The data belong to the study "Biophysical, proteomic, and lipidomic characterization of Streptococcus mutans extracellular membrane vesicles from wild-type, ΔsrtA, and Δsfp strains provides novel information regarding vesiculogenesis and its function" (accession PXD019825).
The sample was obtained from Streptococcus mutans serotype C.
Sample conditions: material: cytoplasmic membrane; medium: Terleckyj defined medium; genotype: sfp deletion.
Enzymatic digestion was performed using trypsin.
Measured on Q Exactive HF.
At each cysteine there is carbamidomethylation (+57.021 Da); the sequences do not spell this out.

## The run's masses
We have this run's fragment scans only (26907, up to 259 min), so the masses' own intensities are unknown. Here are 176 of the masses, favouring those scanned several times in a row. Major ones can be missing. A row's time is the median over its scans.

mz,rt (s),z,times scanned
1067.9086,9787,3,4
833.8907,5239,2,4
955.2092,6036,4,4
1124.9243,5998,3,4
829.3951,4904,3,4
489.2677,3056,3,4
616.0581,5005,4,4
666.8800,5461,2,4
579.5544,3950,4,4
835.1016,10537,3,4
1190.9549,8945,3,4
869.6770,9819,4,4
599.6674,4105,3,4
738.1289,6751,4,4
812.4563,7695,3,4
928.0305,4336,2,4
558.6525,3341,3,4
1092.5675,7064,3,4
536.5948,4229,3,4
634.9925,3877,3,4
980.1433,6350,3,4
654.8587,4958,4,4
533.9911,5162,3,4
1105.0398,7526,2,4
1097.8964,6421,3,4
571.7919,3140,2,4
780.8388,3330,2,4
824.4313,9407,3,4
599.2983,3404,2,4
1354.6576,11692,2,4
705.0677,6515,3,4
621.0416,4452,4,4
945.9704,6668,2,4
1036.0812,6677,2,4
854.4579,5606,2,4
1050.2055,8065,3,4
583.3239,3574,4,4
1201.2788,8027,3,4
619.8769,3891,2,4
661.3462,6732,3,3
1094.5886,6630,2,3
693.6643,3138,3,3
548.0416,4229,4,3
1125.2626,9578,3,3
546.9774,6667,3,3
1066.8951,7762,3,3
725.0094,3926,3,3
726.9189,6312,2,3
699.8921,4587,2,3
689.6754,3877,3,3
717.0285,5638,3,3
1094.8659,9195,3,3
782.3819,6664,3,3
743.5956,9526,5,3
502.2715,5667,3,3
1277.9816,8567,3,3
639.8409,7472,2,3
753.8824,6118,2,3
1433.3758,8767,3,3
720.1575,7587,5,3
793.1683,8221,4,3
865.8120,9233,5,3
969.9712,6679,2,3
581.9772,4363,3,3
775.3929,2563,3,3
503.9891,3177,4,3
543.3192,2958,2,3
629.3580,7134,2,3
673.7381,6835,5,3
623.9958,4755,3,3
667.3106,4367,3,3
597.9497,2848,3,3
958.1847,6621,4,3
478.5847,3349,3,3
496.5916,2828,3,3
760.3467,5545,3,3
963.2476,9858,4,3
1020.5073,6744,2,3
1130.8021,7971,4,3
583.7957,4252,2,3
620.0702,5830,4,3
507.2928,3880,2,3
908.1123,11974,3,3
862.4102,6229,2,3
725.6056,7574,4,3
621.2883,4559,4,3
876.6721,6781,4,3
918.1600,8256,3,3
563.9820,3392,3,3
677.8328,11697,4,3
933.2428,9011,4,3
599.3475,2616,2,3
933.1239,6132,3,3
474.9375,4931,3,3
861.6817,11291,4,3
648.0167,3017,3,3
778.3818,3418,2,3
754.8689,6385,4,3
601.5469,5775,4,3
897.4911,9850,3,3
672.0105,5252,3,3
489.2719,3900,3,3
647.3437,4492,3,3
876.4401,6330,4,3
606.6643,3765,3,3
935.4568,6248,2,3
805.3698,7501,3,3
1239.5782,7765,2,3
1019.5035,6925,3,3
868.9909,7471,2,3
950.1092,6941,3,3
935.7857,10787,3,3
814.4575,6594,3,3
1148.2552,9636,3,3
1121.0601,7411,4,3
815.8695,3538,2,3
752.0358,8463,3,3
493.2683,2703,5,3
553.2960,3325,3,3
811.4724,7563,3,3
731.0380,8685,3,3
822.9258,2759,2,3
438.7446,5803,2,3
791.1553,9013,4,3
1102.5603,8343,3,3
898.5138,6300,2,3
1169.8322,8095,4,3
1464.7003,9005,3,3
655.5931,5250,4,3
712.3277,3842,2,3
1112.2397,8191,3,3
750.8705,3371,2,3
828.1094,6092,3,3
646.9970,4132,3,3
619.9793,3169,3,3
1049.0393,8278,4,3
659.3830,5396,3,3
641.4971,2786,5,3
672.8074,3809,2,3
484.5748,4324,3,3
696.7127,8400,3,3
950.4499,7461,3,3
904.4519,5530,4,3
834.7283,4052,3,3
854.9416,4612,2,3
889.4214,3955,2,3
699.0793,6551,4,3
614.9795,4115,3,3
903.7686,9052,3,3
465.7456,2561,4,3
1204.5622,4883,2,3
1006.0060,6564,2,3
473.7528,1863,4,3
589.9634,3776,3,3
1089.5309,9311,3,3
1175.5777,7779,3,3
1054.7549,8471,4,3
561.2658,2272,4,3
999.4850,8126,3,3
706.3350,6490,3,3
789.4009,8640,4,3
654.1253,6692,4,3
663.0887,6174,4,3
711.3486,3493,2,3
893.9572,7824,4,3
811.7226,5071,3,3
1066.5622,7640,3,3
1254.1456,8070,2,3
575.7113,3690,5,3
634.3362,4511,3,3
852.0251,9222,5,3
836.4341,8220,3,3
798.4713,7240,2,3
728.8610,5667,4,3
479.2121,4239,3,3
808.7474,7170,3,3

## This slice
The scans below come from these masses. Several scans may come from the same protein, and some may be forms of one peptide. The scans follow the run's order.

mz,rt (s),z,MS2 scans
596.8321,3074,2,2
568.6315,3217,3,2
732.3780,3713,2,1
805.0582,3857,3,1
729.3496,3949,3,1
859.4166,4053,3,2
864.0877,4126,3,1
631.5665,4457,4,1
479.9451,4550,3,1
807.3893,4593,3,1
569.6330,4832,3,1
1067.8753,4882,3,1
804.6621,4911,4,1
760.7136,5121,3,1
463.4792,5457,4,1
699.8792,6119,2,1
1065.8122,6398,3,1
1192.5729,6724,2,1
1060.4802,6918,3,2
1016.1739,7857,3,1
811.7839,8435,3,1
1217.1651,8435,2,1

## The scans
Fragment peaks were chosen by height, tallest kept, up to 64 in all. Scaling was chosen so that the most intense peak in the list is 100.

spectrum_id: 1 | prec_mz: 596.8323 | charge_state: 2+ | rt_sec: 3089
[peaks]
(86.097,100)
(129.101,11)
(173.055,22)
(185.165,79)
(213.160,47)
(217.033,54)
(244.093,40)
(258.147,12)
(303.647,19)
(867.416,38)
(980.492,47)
Potential peptides:
- LVINSDLYQK	tentative
From: ATP-binding cassette domain-containing protein (IGS65_001580, A0AAX1K491), if the peptide is right
Assignments: 86.097: Imm-L/I, 129.101: y1-18, 185.165: a2, 213.160: b2, 258.147: y2-17, 867.416: y7, 980.492: y8

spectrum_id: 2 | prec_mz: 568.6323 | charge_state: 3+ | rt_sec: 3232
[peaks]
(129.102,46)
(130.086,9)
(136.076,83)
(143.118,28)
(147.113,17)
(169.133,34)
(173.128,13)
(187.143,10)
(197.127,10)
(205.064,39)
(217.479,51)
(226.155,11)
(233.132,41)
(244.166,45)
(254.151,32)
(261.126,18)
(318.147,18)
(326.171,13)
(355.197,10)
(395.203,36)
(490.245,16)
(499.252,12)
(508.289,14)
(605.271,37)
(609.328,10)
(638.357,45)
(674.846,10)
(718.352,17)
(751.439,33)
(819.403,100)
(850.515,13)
Potential peptides:
- M(+15.99)LSSQYQVISGHLPK	fairly confident
From: ATP-binding cassette domain-containing protein (IGS65_001580, A0AAX1K491)
Assignments: 129.102: y1-18, 130.086: y1-17, 136.076: Imm-Y, 147.113: y1, 197.127: b2-64, 226.155: y2-18, 233.132: a2, 244.166: y2, 261.126: b2, 395.203: internal ISGH, 499.252: b5-64, 638.357: y6, 751.439: y7, 850.515: y8

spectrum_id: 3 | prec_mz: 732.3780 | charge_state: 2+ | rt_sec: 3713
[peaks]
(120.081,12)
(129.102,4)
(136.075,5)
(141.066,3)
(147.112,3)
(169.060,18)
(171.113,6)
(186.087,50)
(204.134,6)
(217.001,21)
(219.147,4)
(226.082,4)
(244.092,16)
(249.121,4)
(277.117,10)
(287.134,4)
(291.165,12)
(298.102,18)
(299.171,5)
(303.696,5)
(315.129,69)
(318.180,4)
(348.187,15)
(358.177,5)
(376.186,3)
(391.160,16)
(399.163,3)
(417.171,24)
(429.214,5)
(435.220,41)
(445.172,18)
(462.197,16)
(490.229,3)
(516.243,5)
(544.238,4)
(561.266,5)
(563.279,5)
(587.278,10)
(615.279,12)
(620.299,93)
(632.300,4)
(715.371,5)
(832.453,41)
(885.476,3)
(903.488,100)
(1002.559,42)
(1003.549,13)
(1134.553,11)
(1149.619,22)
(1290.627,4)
Potential peptides:
- ANEFVAVLGQSGSGK	confident
From: ATP-binding cassette domain-containing protein (IGS65_001580, A0AAX1K491)
Assignments: 120.081: Imm-F, 129.102: y1-18, 147.112: y1, 169.060: b2-17, 171.113: internal VA, 186.087: b2, 204.134: y2, 226.082: internal NE-18, 244.092: internal NE, 249.121: internal EF-28, 277.117: internal EF, 287.134: a3, 291.165: y3, 298.102: b3-17, 299.171: internal LGQ, 315.129: b3, 318.180: internal FVA, 348.187: y4, 358.177: internal EFV-18, 376.186: internal EFV, 391.160: internal NEF, 435.220: y5, 445.172: b4-17, 462.197: b4, 490.229: internal NEFV, 544.238: b5-17, 561.266: b5, 563.279: y6, 615.279: b6-17, 620.299: y7, 632.300: b6, 715.371: y8-18, 832.453: y9, 885.476: y10-18, 903.488: y10, 1002.559: y11, 1149.619: y12

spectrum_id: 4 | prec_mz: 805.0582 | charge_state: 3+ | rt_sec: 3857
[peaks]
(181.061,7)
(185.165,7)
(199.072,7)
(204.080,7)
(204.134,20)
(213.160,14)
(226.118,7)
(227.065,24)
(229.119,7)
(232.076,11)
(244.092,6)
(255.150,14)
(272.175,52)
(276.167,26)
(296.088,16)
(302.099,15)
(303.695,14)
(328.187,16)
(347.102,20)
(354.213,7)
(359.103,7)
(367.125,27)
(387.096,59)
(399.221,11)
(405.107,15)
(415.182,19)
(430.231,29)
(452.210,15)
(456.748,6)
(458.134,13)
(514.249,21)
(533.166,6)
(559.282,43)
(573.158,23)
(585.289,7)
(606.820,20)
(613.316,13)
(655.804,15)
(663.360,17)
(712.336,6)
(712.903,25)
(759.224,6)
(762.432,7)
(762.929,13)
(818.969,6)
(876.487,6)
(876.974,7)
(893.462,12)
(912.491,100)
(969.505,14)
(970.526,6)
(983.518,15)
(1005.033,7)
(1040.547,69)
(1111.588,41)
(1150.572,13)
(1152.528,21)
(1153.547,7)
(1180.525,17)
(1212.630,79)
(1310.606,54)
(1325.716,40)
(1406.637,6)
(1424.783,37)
Potential peptides:
- EDCADADLVVITAGAPQKPGETR	confident
From: L-lactate dehydrogenase (ldh, P26283)
Assignments: 185.165: internal LV-28, 204.080: internal CA-28, 213.160: internal LV, 226.118: internal PQ, 227.065: b2-18, 229.119: internal DL, 232.076: internal CA, 276.167: y2, 302.099: internal DAD, 328.187: internal DLV, 347.102: internal DCA, 354.213: internal PQK, 387.096: b3-18, 399.221: y7-18^2, 405.107: b3, 415.182: internal DADL, 456.748: y8^2, 458.134: b4-18, 559.282: y5, 573.158: b5-18, 606.820: y12^2, 663.360: y13^2, 712.903: y14^2, 759.224: b7-18, 762.432: y15^2, 762.929: y15^2+i, 818.969: y16^2, 876.487: y17^2, 912.491: y8, 969.505: y19^2, 983.518: y9, 1005.033: y20^2, 1040.547: y10, 1111.588: y11, 1212.630: y12, 1325.716: y13, 1424.783: y14

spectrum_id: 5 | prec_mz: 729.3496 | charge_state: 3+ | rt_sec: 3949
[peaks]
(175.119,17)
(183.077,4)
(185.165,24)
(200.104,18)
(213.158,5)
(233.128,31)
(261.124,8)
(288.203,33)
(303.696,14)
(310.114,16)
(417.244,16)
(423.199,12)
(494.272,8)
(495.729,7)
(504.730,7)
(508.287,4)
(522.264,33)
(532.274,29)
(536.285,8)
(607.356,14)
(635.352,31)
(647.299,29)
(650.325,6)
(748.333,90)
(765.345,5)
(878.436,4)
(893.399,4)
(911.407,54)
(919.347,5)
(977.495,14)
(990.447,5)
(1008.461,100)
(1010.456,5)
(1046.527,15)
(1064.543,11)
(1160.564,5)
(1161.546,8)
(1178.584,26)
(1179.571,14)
Potential peptides:
- VLDGHIINDSNPYTDDEIR	confident
From: ATP-binding cassette domain-containing protein (IGS65_001580, A0AAX1K491)
Assignments: 175.119: y1, 185.165: a2, 213.158: b2, 233.128: internal PY-28, 261.124: internal PY, 288.203: y2, 310.114: internal DGH, 417.244: y3, 423.199: internal LDGH, 494.272: a5, 495.729: y8-18^2, 504.730: y8^2, 522.264: b5, 532.274: y4, 607.356: a6, 635.352: b6, 647.299: y5, 748.333: y6, 893.399: y7-18, 911.407: y7, 977.495: b9, 990.447: y8-18, 1008.461: y8, 1046.527: b10-18, 1064.543: b10, 1160.564: b11-18, 1161.546: b11-17, 1178.584: b11

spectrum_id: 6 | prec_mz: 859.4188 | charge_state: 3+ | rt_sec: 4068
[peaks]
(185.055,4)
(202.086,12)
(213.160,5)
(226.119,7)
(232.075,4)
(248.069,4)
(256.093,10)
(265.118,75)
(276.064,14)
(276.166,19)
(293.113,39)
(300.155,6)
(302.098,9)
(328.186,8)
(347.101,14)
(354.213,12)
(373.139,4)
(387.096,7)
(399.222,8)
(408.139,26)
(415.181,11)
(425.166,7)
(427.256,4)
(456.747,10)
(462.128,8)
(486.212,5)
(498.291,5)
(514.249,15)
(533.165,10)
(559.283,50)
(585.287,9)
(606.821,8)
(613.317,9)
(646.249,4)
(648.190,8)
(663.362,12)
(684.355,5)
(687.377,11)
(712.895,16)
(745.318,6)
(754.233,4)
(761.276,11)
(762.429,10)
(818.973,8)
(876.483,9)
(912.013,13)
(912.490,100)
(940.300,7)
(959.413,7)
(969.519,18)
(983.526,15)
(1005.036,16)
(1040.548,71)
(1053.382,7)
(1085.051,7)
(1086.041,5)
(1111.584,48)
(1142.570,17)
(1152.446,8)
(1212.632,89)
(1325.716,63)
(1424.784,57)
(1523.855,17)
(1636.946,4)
Compared with scan 4, the neutral mass is about 163.08 Da heavier. Recurring here: scan 4's y13^2, y14, y14^2, y15^2, y16^2, y17^2, y19^2 and y20^2.
Potential peptides:
- YEDCADADLVVITAGAPQKPGETR	confident
From: L-lactate dehydrogenase (ldh, P26283)
Assignments: 213.160: internal LV, 226.119: internal PQ, 232.075: internal CA, 248.069: internal DC-28, 265.118: a2, 276.064: internal DC, 276.166: y2, 293.113: b2, 300.155: internal ADL, 302.098: internal DAD, 328.186: internal DLV, 347.101: internal DCA, 354.213: internal PQK, 399.222: internal ADLV, 408.139: b3, 415.181: internal DADL, 427.256: internal DLVV, 456.747: y8^2, 462.128: internal DCAD, 559.283: y5, 606.821: y12^2, 663.362: y13^2, 687.377: y6, 712.895: y14^2, 754.233: b6, 762.429: y15^2, 818.973: y16^2, 876.483: y17^2, 912.490: y8, 940.300: b8, 969.519: y19^2, 983.526: y9, 1005.036: y20^2, 1040.548: y10, 1053.382: b9, 1085.051: y21^2, 1111.584: y11, 1142.570: y22^2, 1152.446: b10, 1212.632: y12, 1325.716: y13, 1424.784: y14, 1523.855: y15, 1636.946: y16

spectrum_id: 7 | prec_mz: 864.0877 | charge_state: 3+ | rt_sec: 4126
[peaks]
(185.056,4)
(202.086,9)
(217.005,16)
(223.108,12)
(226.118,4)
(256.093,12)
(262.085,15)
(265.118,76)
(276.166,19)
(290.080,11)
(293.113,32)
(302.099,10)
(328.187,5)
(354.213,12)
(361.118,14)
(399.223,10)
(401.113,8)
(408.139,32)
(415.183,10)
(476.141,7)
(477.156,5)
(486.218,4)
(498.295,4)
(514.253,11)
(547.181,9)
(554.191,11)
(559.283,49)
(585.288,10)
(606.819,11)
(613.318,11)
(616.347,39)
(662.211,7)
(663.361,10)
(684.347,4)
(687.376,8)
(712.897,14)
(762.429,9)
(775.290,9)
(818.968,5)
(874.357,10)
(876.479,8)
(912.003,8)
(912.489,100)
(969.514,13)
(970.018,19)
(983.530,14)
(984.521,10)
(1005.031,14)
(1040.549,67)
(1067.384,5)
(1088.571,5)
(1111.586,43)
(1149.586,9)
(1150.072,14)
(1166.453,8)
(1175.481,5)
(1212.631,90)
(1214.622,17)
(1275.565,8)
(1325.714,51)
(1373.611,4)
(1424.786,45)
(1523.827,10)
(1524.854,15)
Potential peptides: none found

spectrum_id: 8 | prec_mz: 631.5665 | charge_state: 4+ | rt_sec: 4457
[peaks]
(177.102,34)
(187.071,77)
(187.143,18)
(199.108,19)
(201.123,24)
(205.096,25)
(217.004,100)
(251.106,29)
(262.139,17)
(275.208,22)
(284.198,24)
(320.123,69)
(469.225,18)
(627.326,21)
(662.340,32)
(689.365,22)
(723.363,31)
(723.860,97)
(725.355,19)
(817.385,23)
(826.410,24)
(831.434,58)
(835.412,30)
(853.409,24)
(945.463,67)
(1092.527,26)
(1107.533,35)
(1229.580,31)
Potential peptides:
- IGIIDNNNPETIHFYASSFKDK	fairly confident
From: ATP-binding cassette domain-containing protein (IGS65_001580, A0AAX1K491)
Assignments: 262.139: y2, 284.198: b3, 723.363: b7-17, 725.355: internal PETIHF, 826.410: y14-18^2, 835.412: y14^2, 945.463: y8, 1092.527: y9, 1229.580: y10

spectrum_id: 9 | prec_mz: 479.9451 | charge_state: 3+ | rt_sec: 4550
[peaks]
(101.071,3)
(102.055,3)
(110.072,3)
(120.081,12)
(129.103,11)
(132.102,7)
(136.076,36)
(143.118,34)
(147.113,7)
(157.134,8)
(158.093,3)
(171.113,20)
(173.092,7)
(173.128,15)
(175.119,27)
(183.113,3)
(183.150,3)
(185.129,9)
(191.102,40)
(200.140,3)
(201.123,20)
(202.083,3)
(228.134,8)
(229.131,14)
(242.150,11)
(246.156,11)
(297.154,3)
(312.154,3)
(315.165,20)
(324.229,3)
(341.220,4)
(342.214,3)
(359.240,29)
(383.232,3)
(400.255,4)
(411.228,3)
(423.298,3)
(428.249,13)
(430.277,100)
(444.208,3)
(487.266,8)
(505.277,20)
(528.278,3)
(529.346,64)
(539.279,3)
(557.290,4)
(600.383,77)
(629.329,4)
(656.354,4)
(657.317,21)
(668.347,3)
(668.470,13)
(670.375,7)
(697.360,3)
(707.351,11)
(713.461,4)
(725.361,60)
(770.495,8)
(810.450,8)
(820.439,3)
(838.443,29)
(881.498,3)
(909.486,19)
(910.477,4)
Potential peptides:
- KGATFYGIAVALAR	confident
From: L-lactate dehydrogenase (ldh, P26283)
Assignments: 120.081: Imm-F, 136.076: Imm-Y, 143.118: internal GI-28, 157.134: internal IA-28, 158.093: y1-17, 171.113: internal GI, 173.092: internal AT, 175.119: y1, 185.129: internal IA, 229.131: y2-17, 242.150: internal GIA, 246.156: y2, 341.220: internal GIAV, 342.214: y3-17, 359.240: y3, 430.277: y4, 487.266: b5-18, 505.277: b5, 529.346: y5, 600.383: y6, 668.347: b6, 707.351: b7-18, 713.461: y7, 725.361: b7, 770.495: y8, 810.450: a8, 820.439: b8-18, 838.443: b8, 909.486: b9

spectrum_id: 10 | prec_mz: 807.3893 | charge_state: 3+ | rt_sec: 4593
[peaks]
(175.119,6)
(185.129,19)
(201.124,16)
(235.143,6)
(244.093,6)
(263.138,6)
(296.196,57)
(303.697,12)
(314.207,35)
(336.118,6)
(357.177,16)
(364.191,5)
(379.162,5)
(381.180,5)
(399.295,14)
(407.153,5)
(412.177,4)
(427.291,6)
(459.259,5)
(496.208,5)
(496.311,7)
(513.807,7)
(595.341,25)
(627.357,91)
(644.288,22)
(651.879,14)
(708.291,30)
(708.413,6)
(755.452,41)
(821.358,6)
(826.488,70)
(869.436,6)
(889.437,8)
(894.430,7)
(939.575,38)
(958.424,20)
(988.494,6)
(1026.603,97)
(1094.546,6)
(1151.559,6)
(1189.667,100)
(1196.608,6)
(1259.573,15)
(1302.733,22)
Potential peptides:
- LAGDYVAEQTITTVHLPDDSM(+15.99)K	fairly confident
From: Ribonuclease Y (rny, Q8DVK7)
Assignments: 185.129: b2, 357.177: b4, 381.180: y3, 496.208: y4, 644.288: y6-64, 708.291: y6, 821.358: y7, 894.430: y8-64, 958.424: y8, 1094.546: y10-64, 1259.573: y11

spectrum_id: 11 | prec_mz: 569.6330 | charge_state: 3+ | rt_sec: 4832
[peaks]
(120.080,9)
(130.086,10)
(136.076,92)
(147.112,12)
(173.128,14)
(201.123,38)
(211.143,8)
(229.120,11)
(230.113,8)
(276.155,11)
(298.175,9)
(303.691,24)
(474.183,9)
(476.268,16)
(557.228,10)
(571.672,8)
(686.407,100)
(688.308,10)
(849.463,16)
Potential peptides:
- TQEDTLVAYPLSIEK	confident
From: ATP-binding cassette domain-containing protein (IGS65_001580, A0AAX1K491)
Assignments: 130.086: y1-17, 136.076: Imm-Y, 147.112: y1, 173.128: internal LS-28, 201.123: internal LS, 211.143: internal PL, 230.113: b2, 276.155: y2, 298.175: internal PLS, 474.183: b4, 476.268: y4, 686.407: y6, 688.308: b6, 849.463: y7

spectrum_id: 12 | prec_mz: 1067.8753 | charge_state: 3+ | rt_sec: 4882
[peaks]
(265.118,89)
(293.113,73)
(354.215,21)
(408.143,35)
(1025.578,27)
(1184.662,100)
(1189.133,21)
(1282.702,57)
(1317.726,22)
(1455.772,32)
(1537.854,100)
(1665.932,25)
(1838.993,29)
Compared with scan 6, this peptide measures about 625.37 Da heavier. Shared peaks include that scan's b2 and b3. Shifted by that mass, divided by the ion's charge: scan 6's y5 to 1184.662 (y11 here), y8 to 1537.854 (y14 here), y10 to 1665.932 (y16 here), y14^2 to 1025.578 (y20^2 here), y20^2 to 1317.726 (y26^2 here).
Potential peptides:
- YEDCADADLVVITAGAPQKPGETRLDLVGK	tentative
From: L-lactate dehydrogenase (ldh, P26283), if the peptide is right
Assignments: 265.118: a2, 293.113: b2, 354.215: internal PQK, 408.143: b3, 1025.578: y20^2, 1184.662: y11, 1317.726: y26^2, 1537.854: y14, 1665.932: y16

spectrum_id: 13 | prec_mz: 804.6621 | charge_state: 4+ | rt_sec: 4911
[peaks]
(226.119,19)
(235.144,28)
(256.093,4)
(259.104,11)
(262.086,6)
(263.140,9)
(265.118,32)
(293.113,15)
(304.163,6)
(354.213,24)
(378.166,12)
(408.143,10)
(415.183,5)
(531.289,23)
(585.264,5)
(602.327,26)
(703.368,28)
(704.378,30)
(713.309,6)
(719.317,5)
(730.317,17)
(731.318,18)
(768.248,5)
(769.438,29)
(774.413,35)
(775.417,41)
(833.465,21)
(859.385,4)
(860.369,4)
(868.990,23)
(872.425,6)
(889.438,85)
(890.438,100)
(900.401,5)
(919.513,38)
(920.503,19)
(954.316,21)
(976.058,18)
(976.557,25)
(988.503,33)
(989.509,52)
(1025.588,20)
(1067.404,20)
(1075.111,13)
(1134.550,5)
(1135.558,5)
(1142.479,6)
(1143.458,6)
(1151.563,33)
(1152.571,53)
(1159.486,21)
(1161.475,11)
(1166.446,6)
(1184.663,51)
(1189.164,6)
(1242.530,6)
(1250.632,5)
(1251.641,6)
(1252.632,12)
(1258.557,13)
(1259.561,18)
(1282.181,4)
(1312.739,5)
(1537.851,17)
Potential peptides: no confident match

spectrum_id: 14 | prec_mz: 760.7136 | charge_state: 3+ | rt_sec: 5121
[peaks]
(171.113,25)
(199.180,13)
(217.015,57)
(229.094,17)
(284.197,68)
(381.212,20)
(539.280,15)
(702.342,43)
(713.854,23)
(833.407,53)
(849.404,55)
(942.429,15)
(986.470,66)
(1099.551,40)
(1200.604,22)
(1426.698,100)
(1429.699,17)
Compared with scan 8, the neutral mass is about 243.12 Da lighter. The peaks in common include scan 8's b3. Moved by the same mass, divided by the ion's charge: that scan's y8 to 702.342 (y6 here), y9 to 849.404 (y7 here), y10 to 986.470 (y8 here), y14^2 to 713.854 (y12^2 here).
Potential peptides:
- IGIIDNNNPETIHFYASSFK	confident
From: ATP-binding cassette domain-containing protein (IGS65_001580, A0AAX1K491)
Assignments: 171.113: b2, 229.094: internal NN, 284.197: b3, 381.212: y3, 539.280: y5, 702.342: y6, 713.854: y12^2, 849.404: y7, 942.429: y16^2, 986.470: y8, 1099.551: y9, 1200.604: y10, 1426.698: y12

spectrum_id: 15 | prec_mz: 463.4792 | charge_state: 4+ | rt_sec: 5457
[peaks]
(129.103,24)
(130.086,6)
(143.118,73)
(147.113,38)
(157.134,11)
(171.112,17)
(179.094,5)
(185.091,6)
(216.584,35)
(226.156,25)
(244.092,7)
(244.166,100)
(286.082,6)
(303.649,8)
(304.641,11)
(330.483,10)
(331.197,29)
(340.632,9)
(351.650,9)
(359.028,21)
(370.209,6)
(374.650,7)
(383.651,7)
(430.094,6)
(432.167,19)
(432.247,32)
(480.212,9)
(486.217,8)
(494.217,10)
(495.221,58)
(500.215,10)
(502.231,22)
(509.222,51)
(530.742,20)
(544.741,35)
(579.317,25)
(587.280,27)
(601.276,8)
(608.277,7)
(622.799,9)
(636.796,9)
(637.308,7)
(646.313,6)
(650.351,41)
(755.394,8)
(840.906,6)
Potential peptides:
- AVGDALDLSHALAFTSPK plus a calcium ion in place of two protons (+37.947 Da), site not determined	fairly confident
From: L-lactate dehydrogenase (ldh, P26283)
Assignments: 129.103: y1-18, 130.086: y1-17, 143.118: a2, 147.113: y1, 171.112: b2, 185.091: internal SP, 226.156: y2-18, 244.166: y2, 331.197: y3, 432.247: y4, 500.215: b10-18^2, 509.222: b10^2, 544.741: b11^2, 579.317: y5, 601.276: b12^2, 636.796: b13^2, 650.351: y6, 840.906: y16^2

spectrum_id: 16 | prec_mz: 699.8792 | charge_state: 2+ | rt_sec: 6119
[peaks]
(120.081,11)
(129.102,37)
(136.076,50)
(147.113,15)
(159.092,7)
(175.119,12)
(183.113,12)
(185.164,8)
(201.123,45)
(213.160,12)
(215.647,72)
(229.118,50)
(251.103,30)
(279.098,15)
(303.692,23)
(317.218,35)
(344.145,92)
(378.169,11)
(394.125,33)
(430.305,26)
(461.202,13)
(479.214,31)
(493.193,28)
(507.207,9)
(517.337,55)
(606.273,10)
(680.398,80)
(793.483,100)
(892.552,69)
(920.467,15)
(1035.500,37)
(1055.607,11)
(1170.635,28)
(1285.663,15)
Potential peptides:
- IDDYVLYSLGIK	confident
From: ATP-binding cassette domain-containing protein (IGS65_001580, A0AAX1K491)
Assignments: 129.102: y1-18, 136.076: Imm-Y, 147.113: y1, 185.164: internal VL-28, 201.123: a2, 213.160: internal VL, 229.118: b2, 251.103: internal YS, 279.098: internal DY, 317.218: y3, 344.145: b3, 378.169: internal DYV, 394.125: internal DDY, 430.305: y4, 479.214: a4, 493.193: internal DDYV, 507.207: b4, 517.337: y5, 606.273: b5, 680.398: y6, 793.483: y7, 892.552: y8, 1055.607: y9, 1170.635: y10, 1285.663: y11

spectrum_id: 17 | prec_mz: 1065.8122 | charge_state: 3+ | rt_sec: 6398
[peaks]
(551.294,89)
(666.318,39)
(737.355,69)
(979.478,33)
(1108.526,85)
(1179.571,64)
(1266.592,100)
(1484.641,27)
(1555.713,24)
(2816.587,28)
Potential peptides:
- TFSSDNLSVQQQASM(+15.99)ASMSAEELADYVNR	fairly confident
From: ATP-binding cassette domain-containing protein (IGS65_001580, A0AAX1K491)
Assignments: 551.294: y4, 666.318: y5, 737.355: y6, 979.478: y8, 1108.526: y9, 1179.571: y10, 1266.592: y11, 1484.641: y13, 1555.713: y14

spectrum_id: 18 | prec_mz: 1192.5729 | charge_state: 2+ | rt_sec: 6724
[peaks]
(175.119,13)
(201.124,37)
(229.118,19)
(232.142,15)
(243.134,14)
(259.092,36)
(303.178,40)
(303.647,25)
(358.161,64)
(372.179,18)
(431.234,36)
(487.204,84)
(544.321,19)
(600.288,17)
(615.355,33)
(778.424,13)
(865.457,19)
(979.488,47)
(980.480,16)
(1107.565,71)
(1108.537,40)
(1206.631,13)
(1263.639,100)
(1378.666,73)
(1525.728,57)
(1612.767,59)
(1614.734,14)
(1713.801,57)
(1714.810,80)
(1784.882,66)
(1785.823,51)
Potential peptides:
- DLEEIATSFDGVQNSYALQAGR	confident
From: Ribonuclease Y (rny, Q8DVK7)
Assignments: 175.119: y1, 201.124: a2, 229.118: b2, 232.142: y2, 243.134: internal LE, 259.092: internal EE, 303.178: y3, 358.161: b3, 372.179: internal LEE, 431.234: y4, 487.204: b4, 544.321: y5, 600.288: b5, 615.355: y6, 778.424: y7, 865.457: y8, 979.488: y9, 1107.565: y10, 1206.631: y11, 1263.639: y12, 1378.666: y13, 1525.728: y14, 1612.767: y15, 1713.801: y16, 1714.810: y16+i, 1784.882: y17

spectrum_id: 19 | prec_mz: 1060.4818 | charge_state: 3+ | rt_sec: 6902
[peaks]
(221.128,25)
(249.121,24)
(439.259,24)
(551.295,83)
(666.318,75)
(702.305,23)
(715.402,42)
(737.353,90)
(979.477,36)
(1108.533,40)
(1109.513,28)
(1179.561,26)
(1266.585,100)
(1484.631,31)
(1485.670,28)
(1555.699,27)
Compared with scan 17, this peptide measures about 15.99 Da lighter. Shared peaks include scan 17's y4, y5, y6, y8, y9, y10, y11 and y14.
Potential peptides:
- TFSSDNLSVQQQASMASMSAEELADYVNR	fairly confident
From: ATP-binding cassette domain-containing protein (IGS65_001580, A0AAX1K491)
Assignments: 221.128: a2, 249.121: b2, 551.295: y4, 666.318: y5, 737.353: y6, 979.477: y8, 1108.533: y9, 1179.561: y10, 1266.585: y11, 1555.699: y14

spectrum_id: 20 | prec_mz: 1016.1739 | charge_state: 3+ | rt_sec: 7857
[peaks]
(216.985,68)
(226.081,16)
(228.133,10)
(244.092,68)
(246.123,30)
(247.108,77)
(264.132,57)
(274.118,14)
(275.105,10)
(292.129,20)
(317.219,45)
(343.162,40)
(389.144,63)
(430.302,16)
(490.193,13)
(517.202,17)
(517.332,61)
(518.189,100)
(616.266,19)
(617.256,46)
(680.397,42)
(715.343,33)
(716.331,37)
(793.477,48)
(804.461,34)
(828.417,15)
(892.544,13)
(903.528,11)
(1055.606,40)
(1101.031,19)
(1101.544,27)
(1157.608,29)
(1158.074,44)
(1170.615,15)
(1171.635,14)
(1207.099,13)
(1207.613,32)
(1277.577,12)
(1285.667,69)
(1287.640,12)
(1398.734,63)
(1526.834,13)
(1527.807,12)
Relative to scan 16, the neutral mass is about 1647.76 Da heavier. The peaks in common include scan 16's y4, y5, y6, y7, y8, y9, y10 and y11.
Potential peptides:
- QYNEVVLMADENNKIDDYVLYSLGIK	confident
From: ATP-binding cassette domain-containing protein (IGS65_001580, A0AAX1K491)
Assignments: 226.081: internal NE-18, 244.092: internal NE, 264.132: a2, 274.118: b2-18, 275.105: b2-17, 292.129: b2, 317.219: y3, 343.162: internal NEV, 389.144: b3-17, 430.302: y4, 517.202: b4-18, 517.332: y5, 518.189: b4-17, 616.266: b5-18, 617.256: b5-17, 680.397: y6, 715.343: b6-18, 716.331: b6-17, 793.477: y7, 828.417: b7-18, 892.544: y8, 1055.606: y9, 1101.031: y19^2, 1157.608: y20^2, 1170.615: y10, 1207.099: y21^2, 1285.667: y11, 1398.734: y12, 1526.834: y13

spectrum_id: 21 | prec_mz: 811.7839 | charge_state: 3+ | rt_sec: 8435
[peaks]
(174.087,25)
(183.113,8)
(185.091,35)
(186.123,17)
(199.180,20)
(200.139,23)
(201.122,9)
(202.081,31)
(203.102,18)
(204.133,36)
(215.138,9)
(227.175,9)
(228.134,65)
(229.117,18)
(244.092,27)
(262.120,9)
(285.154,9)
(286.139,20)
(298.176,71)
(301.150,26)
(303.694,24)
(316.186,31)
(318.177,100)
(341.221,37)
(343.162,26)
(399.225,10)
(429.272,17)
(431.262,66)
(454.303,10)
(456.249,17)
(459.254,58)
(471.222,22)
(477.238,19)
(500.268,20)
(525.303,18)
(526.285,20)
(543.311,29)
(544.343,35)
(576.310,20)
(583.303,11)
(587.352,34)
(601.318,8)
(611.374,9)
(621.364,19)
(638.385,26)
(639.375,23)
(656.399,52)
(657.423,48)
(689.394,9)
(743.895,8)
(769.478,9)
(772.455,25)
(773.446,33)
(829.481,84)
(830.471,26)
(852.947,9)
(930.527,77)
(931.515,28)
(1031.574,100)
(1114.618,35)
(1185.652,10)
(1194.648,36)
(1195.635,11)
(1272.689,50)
Potential peptides:
- TTLLNIIGGLDQYTTGDLLINGK	fairly confident
From: ATP-binding cassette domain-containing protein (IGS65_001580, A0AAX1K491)
Assignments: 185.091: b2-18, 186.123: y2-18, 199.180: internal LL-28, 200.139: internal LN-28, 201.122: internal LD-28, 203.102: b2, 204.133: y2, 215.138: internal TL, 227.175: internal LL, 228.134: internal LN, 229.117: internal LD, 244.092: internal DQ, 285.154: internal ING, 286.139: internal GLD, 298.176: b3-18, 301.150: y3-17, 316.186: b3, 318.177: y3, 341.221: internal LLN, 343.162: internal GGLD, 399.225: internal GDLL, 429.272: b4, 431.262: y4, 454.303: internal LLNI, 525.303: b5-18, 526.285: b5-17, 543.311: b5, 544.343: y5, 638.385: b6-18, 639.375: b6-17, 656.399: b6, 657.423: y6, 769.478: b7, 772.455: y7, 829.481: y8, 930.527: y9, 1031.574: y10, 1194.648: y11

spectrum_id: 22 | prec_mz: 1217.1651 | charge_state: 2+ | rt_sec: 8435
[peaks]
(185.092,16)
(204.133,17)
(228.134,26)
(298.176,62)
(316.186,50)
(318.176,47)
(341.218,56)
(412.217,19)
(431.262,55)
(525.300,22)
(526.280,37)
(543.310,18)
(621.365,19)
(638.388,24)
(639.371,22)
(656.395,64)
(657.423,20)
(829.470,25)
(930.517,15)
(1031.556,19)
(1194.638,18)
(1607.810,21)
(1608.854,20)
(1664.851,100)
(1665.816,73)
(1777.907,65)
Same neutral mass as scan 21, at another charge and at about the same time. Recurring here: scan 21's y2, y3, y4, y6, y8, y9, y10 and y11.
Potential peptides:
- TTLLNIIGGLDQYTTGDLLINGK	confident
From: ATP-binding cassette domain-containing protein (IGS65_001580, A0AAX1K491)
Assignments: 185.092: b2-18, 204.133: y2, 228.134: internal LN, 298.176: b3-18, 316.186: b3, 318.176: y3, 341.218: internal LLN, 431.262: y4, 525.300: b5-18, 526.280: b5-17, 543.310: b5, 638.388: b6-18, 639.371: b6-17, 656.395: b6, 657.423: y6, 829.470: y8, 930.517: y9, 1031.556: y10, 1194.638: y11, 1607.810: y15, 1664.851: y16, 1777.907: y17

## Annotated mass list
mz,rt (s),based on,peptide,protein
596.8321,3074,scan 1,LVINSDLYQK (uncertain),"ATP-binding cassette domain-containing protein (A0AAX1K491), if the peptide is right"
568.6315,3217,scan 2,M(+15.99)LSSQYQVISGHLPK,ATP-binding cassette domain-containing protein (A0AAX1K491)
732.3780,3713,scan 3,ANEFVAVLGQSGSGK,ATP-binding cassette domain-containing protein (A0AAX1K491)
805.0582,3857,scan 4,EDCADADLVVITAGAPQKPGETR,ldh
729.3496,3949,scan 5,VLDGHIINDSNPYTDDEIR,ATP-binding cassette domain-containing protein (A0AAX1K491)
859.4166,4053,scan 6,YEDCADADLVVITAGAPQKPGETR,ldh
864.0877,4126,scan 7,not assigned,-
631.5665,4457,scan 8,IGIIDNNNPETIHFYASSFKDK,ATP-binding cassette domain-containing protein (A0AAX1K491)
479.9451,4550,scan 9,KGATFYGIAVALAR,ldh
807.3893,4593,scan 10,LAGDYVAEQTITTVHLPDDSM(+15.99)K,rny
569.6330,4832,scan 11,TQEDTLVAYPLSIEK,ATP-binding cassette domain-containing protein (A0AAX1K491)
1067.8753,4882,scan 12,YEDCADADLVVITAGAPQKPGETRLDLVGK (uncertain),"ldh, if the peptide is right"
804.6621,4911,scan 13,not assigned,-
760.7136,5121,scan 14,IGIIDNNNPETIHFYASSFK,ATP-binding cassette domain-containing protein (A0AAX1K491)
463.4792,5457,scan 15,AVGDALDLSHALAFTSPK + a calcium ion in place of two protons (+37.947 Da) (site open),ldh
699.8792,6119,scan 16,IDDYVLYSLGIK,ATP-binding cassette domain-containing protein (A0AAX1K491)
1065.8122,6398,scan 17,TFSSDNLSVQQQASM(+15.99)ASMSAEELADYVNR,ATP-binding cassette domain-containing protein (A0AAX1K491)
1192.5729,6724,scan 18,DLEEIATSFDGVQNSYALQAGR,rny
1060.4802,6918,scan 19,TFSSDNLSVQQQASMASMSAEELADYVNR,ATP-binding cassette domain-containing protein (A0AAX1K491)
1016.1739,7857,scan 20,QYNEVVLMADENNKIDDYVLYSLGIK,ATP-binding cassette domain-containing protein (A0AAX1K491)
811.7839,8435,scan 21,TTLLNIIGGLDQYTTGDLLINGK,ATP-binding cassette domain-containing protein (A0AAX1K491)
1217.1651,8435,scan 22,TTLLNIIGGLDQYTTGDLLINGK,ATP-binding cassette domain-containing protein (A0AAX1K491)

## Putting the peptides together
- Scans 2, 3, 5, 8, 11, 14, 16, 17, 19, 20, 21 and 22: 10 peptides of ATP-binding cassette domain-containing protein (IGS65_001580, A0AAX1K491). These scans cover residues 30-67, 213-231, 293-307, 433-473, 601-629 and 645-666 of its 842 residues. Scan 1 may belong here too.
- Scans 4, 6, 9 and 15: 4 peptides of L-lactate dehydrogenase (ldh, P26283). These scans cover residues 47-64, 71-94 and 232-245 of its 328 residues. Scan 12 may belong here too.
- Scans 10 and 18: 2 peptides of Ribonuclease Y (rny, Q8DVK7). These scans cover residues 216-237 and 462-483 of its 535 residues.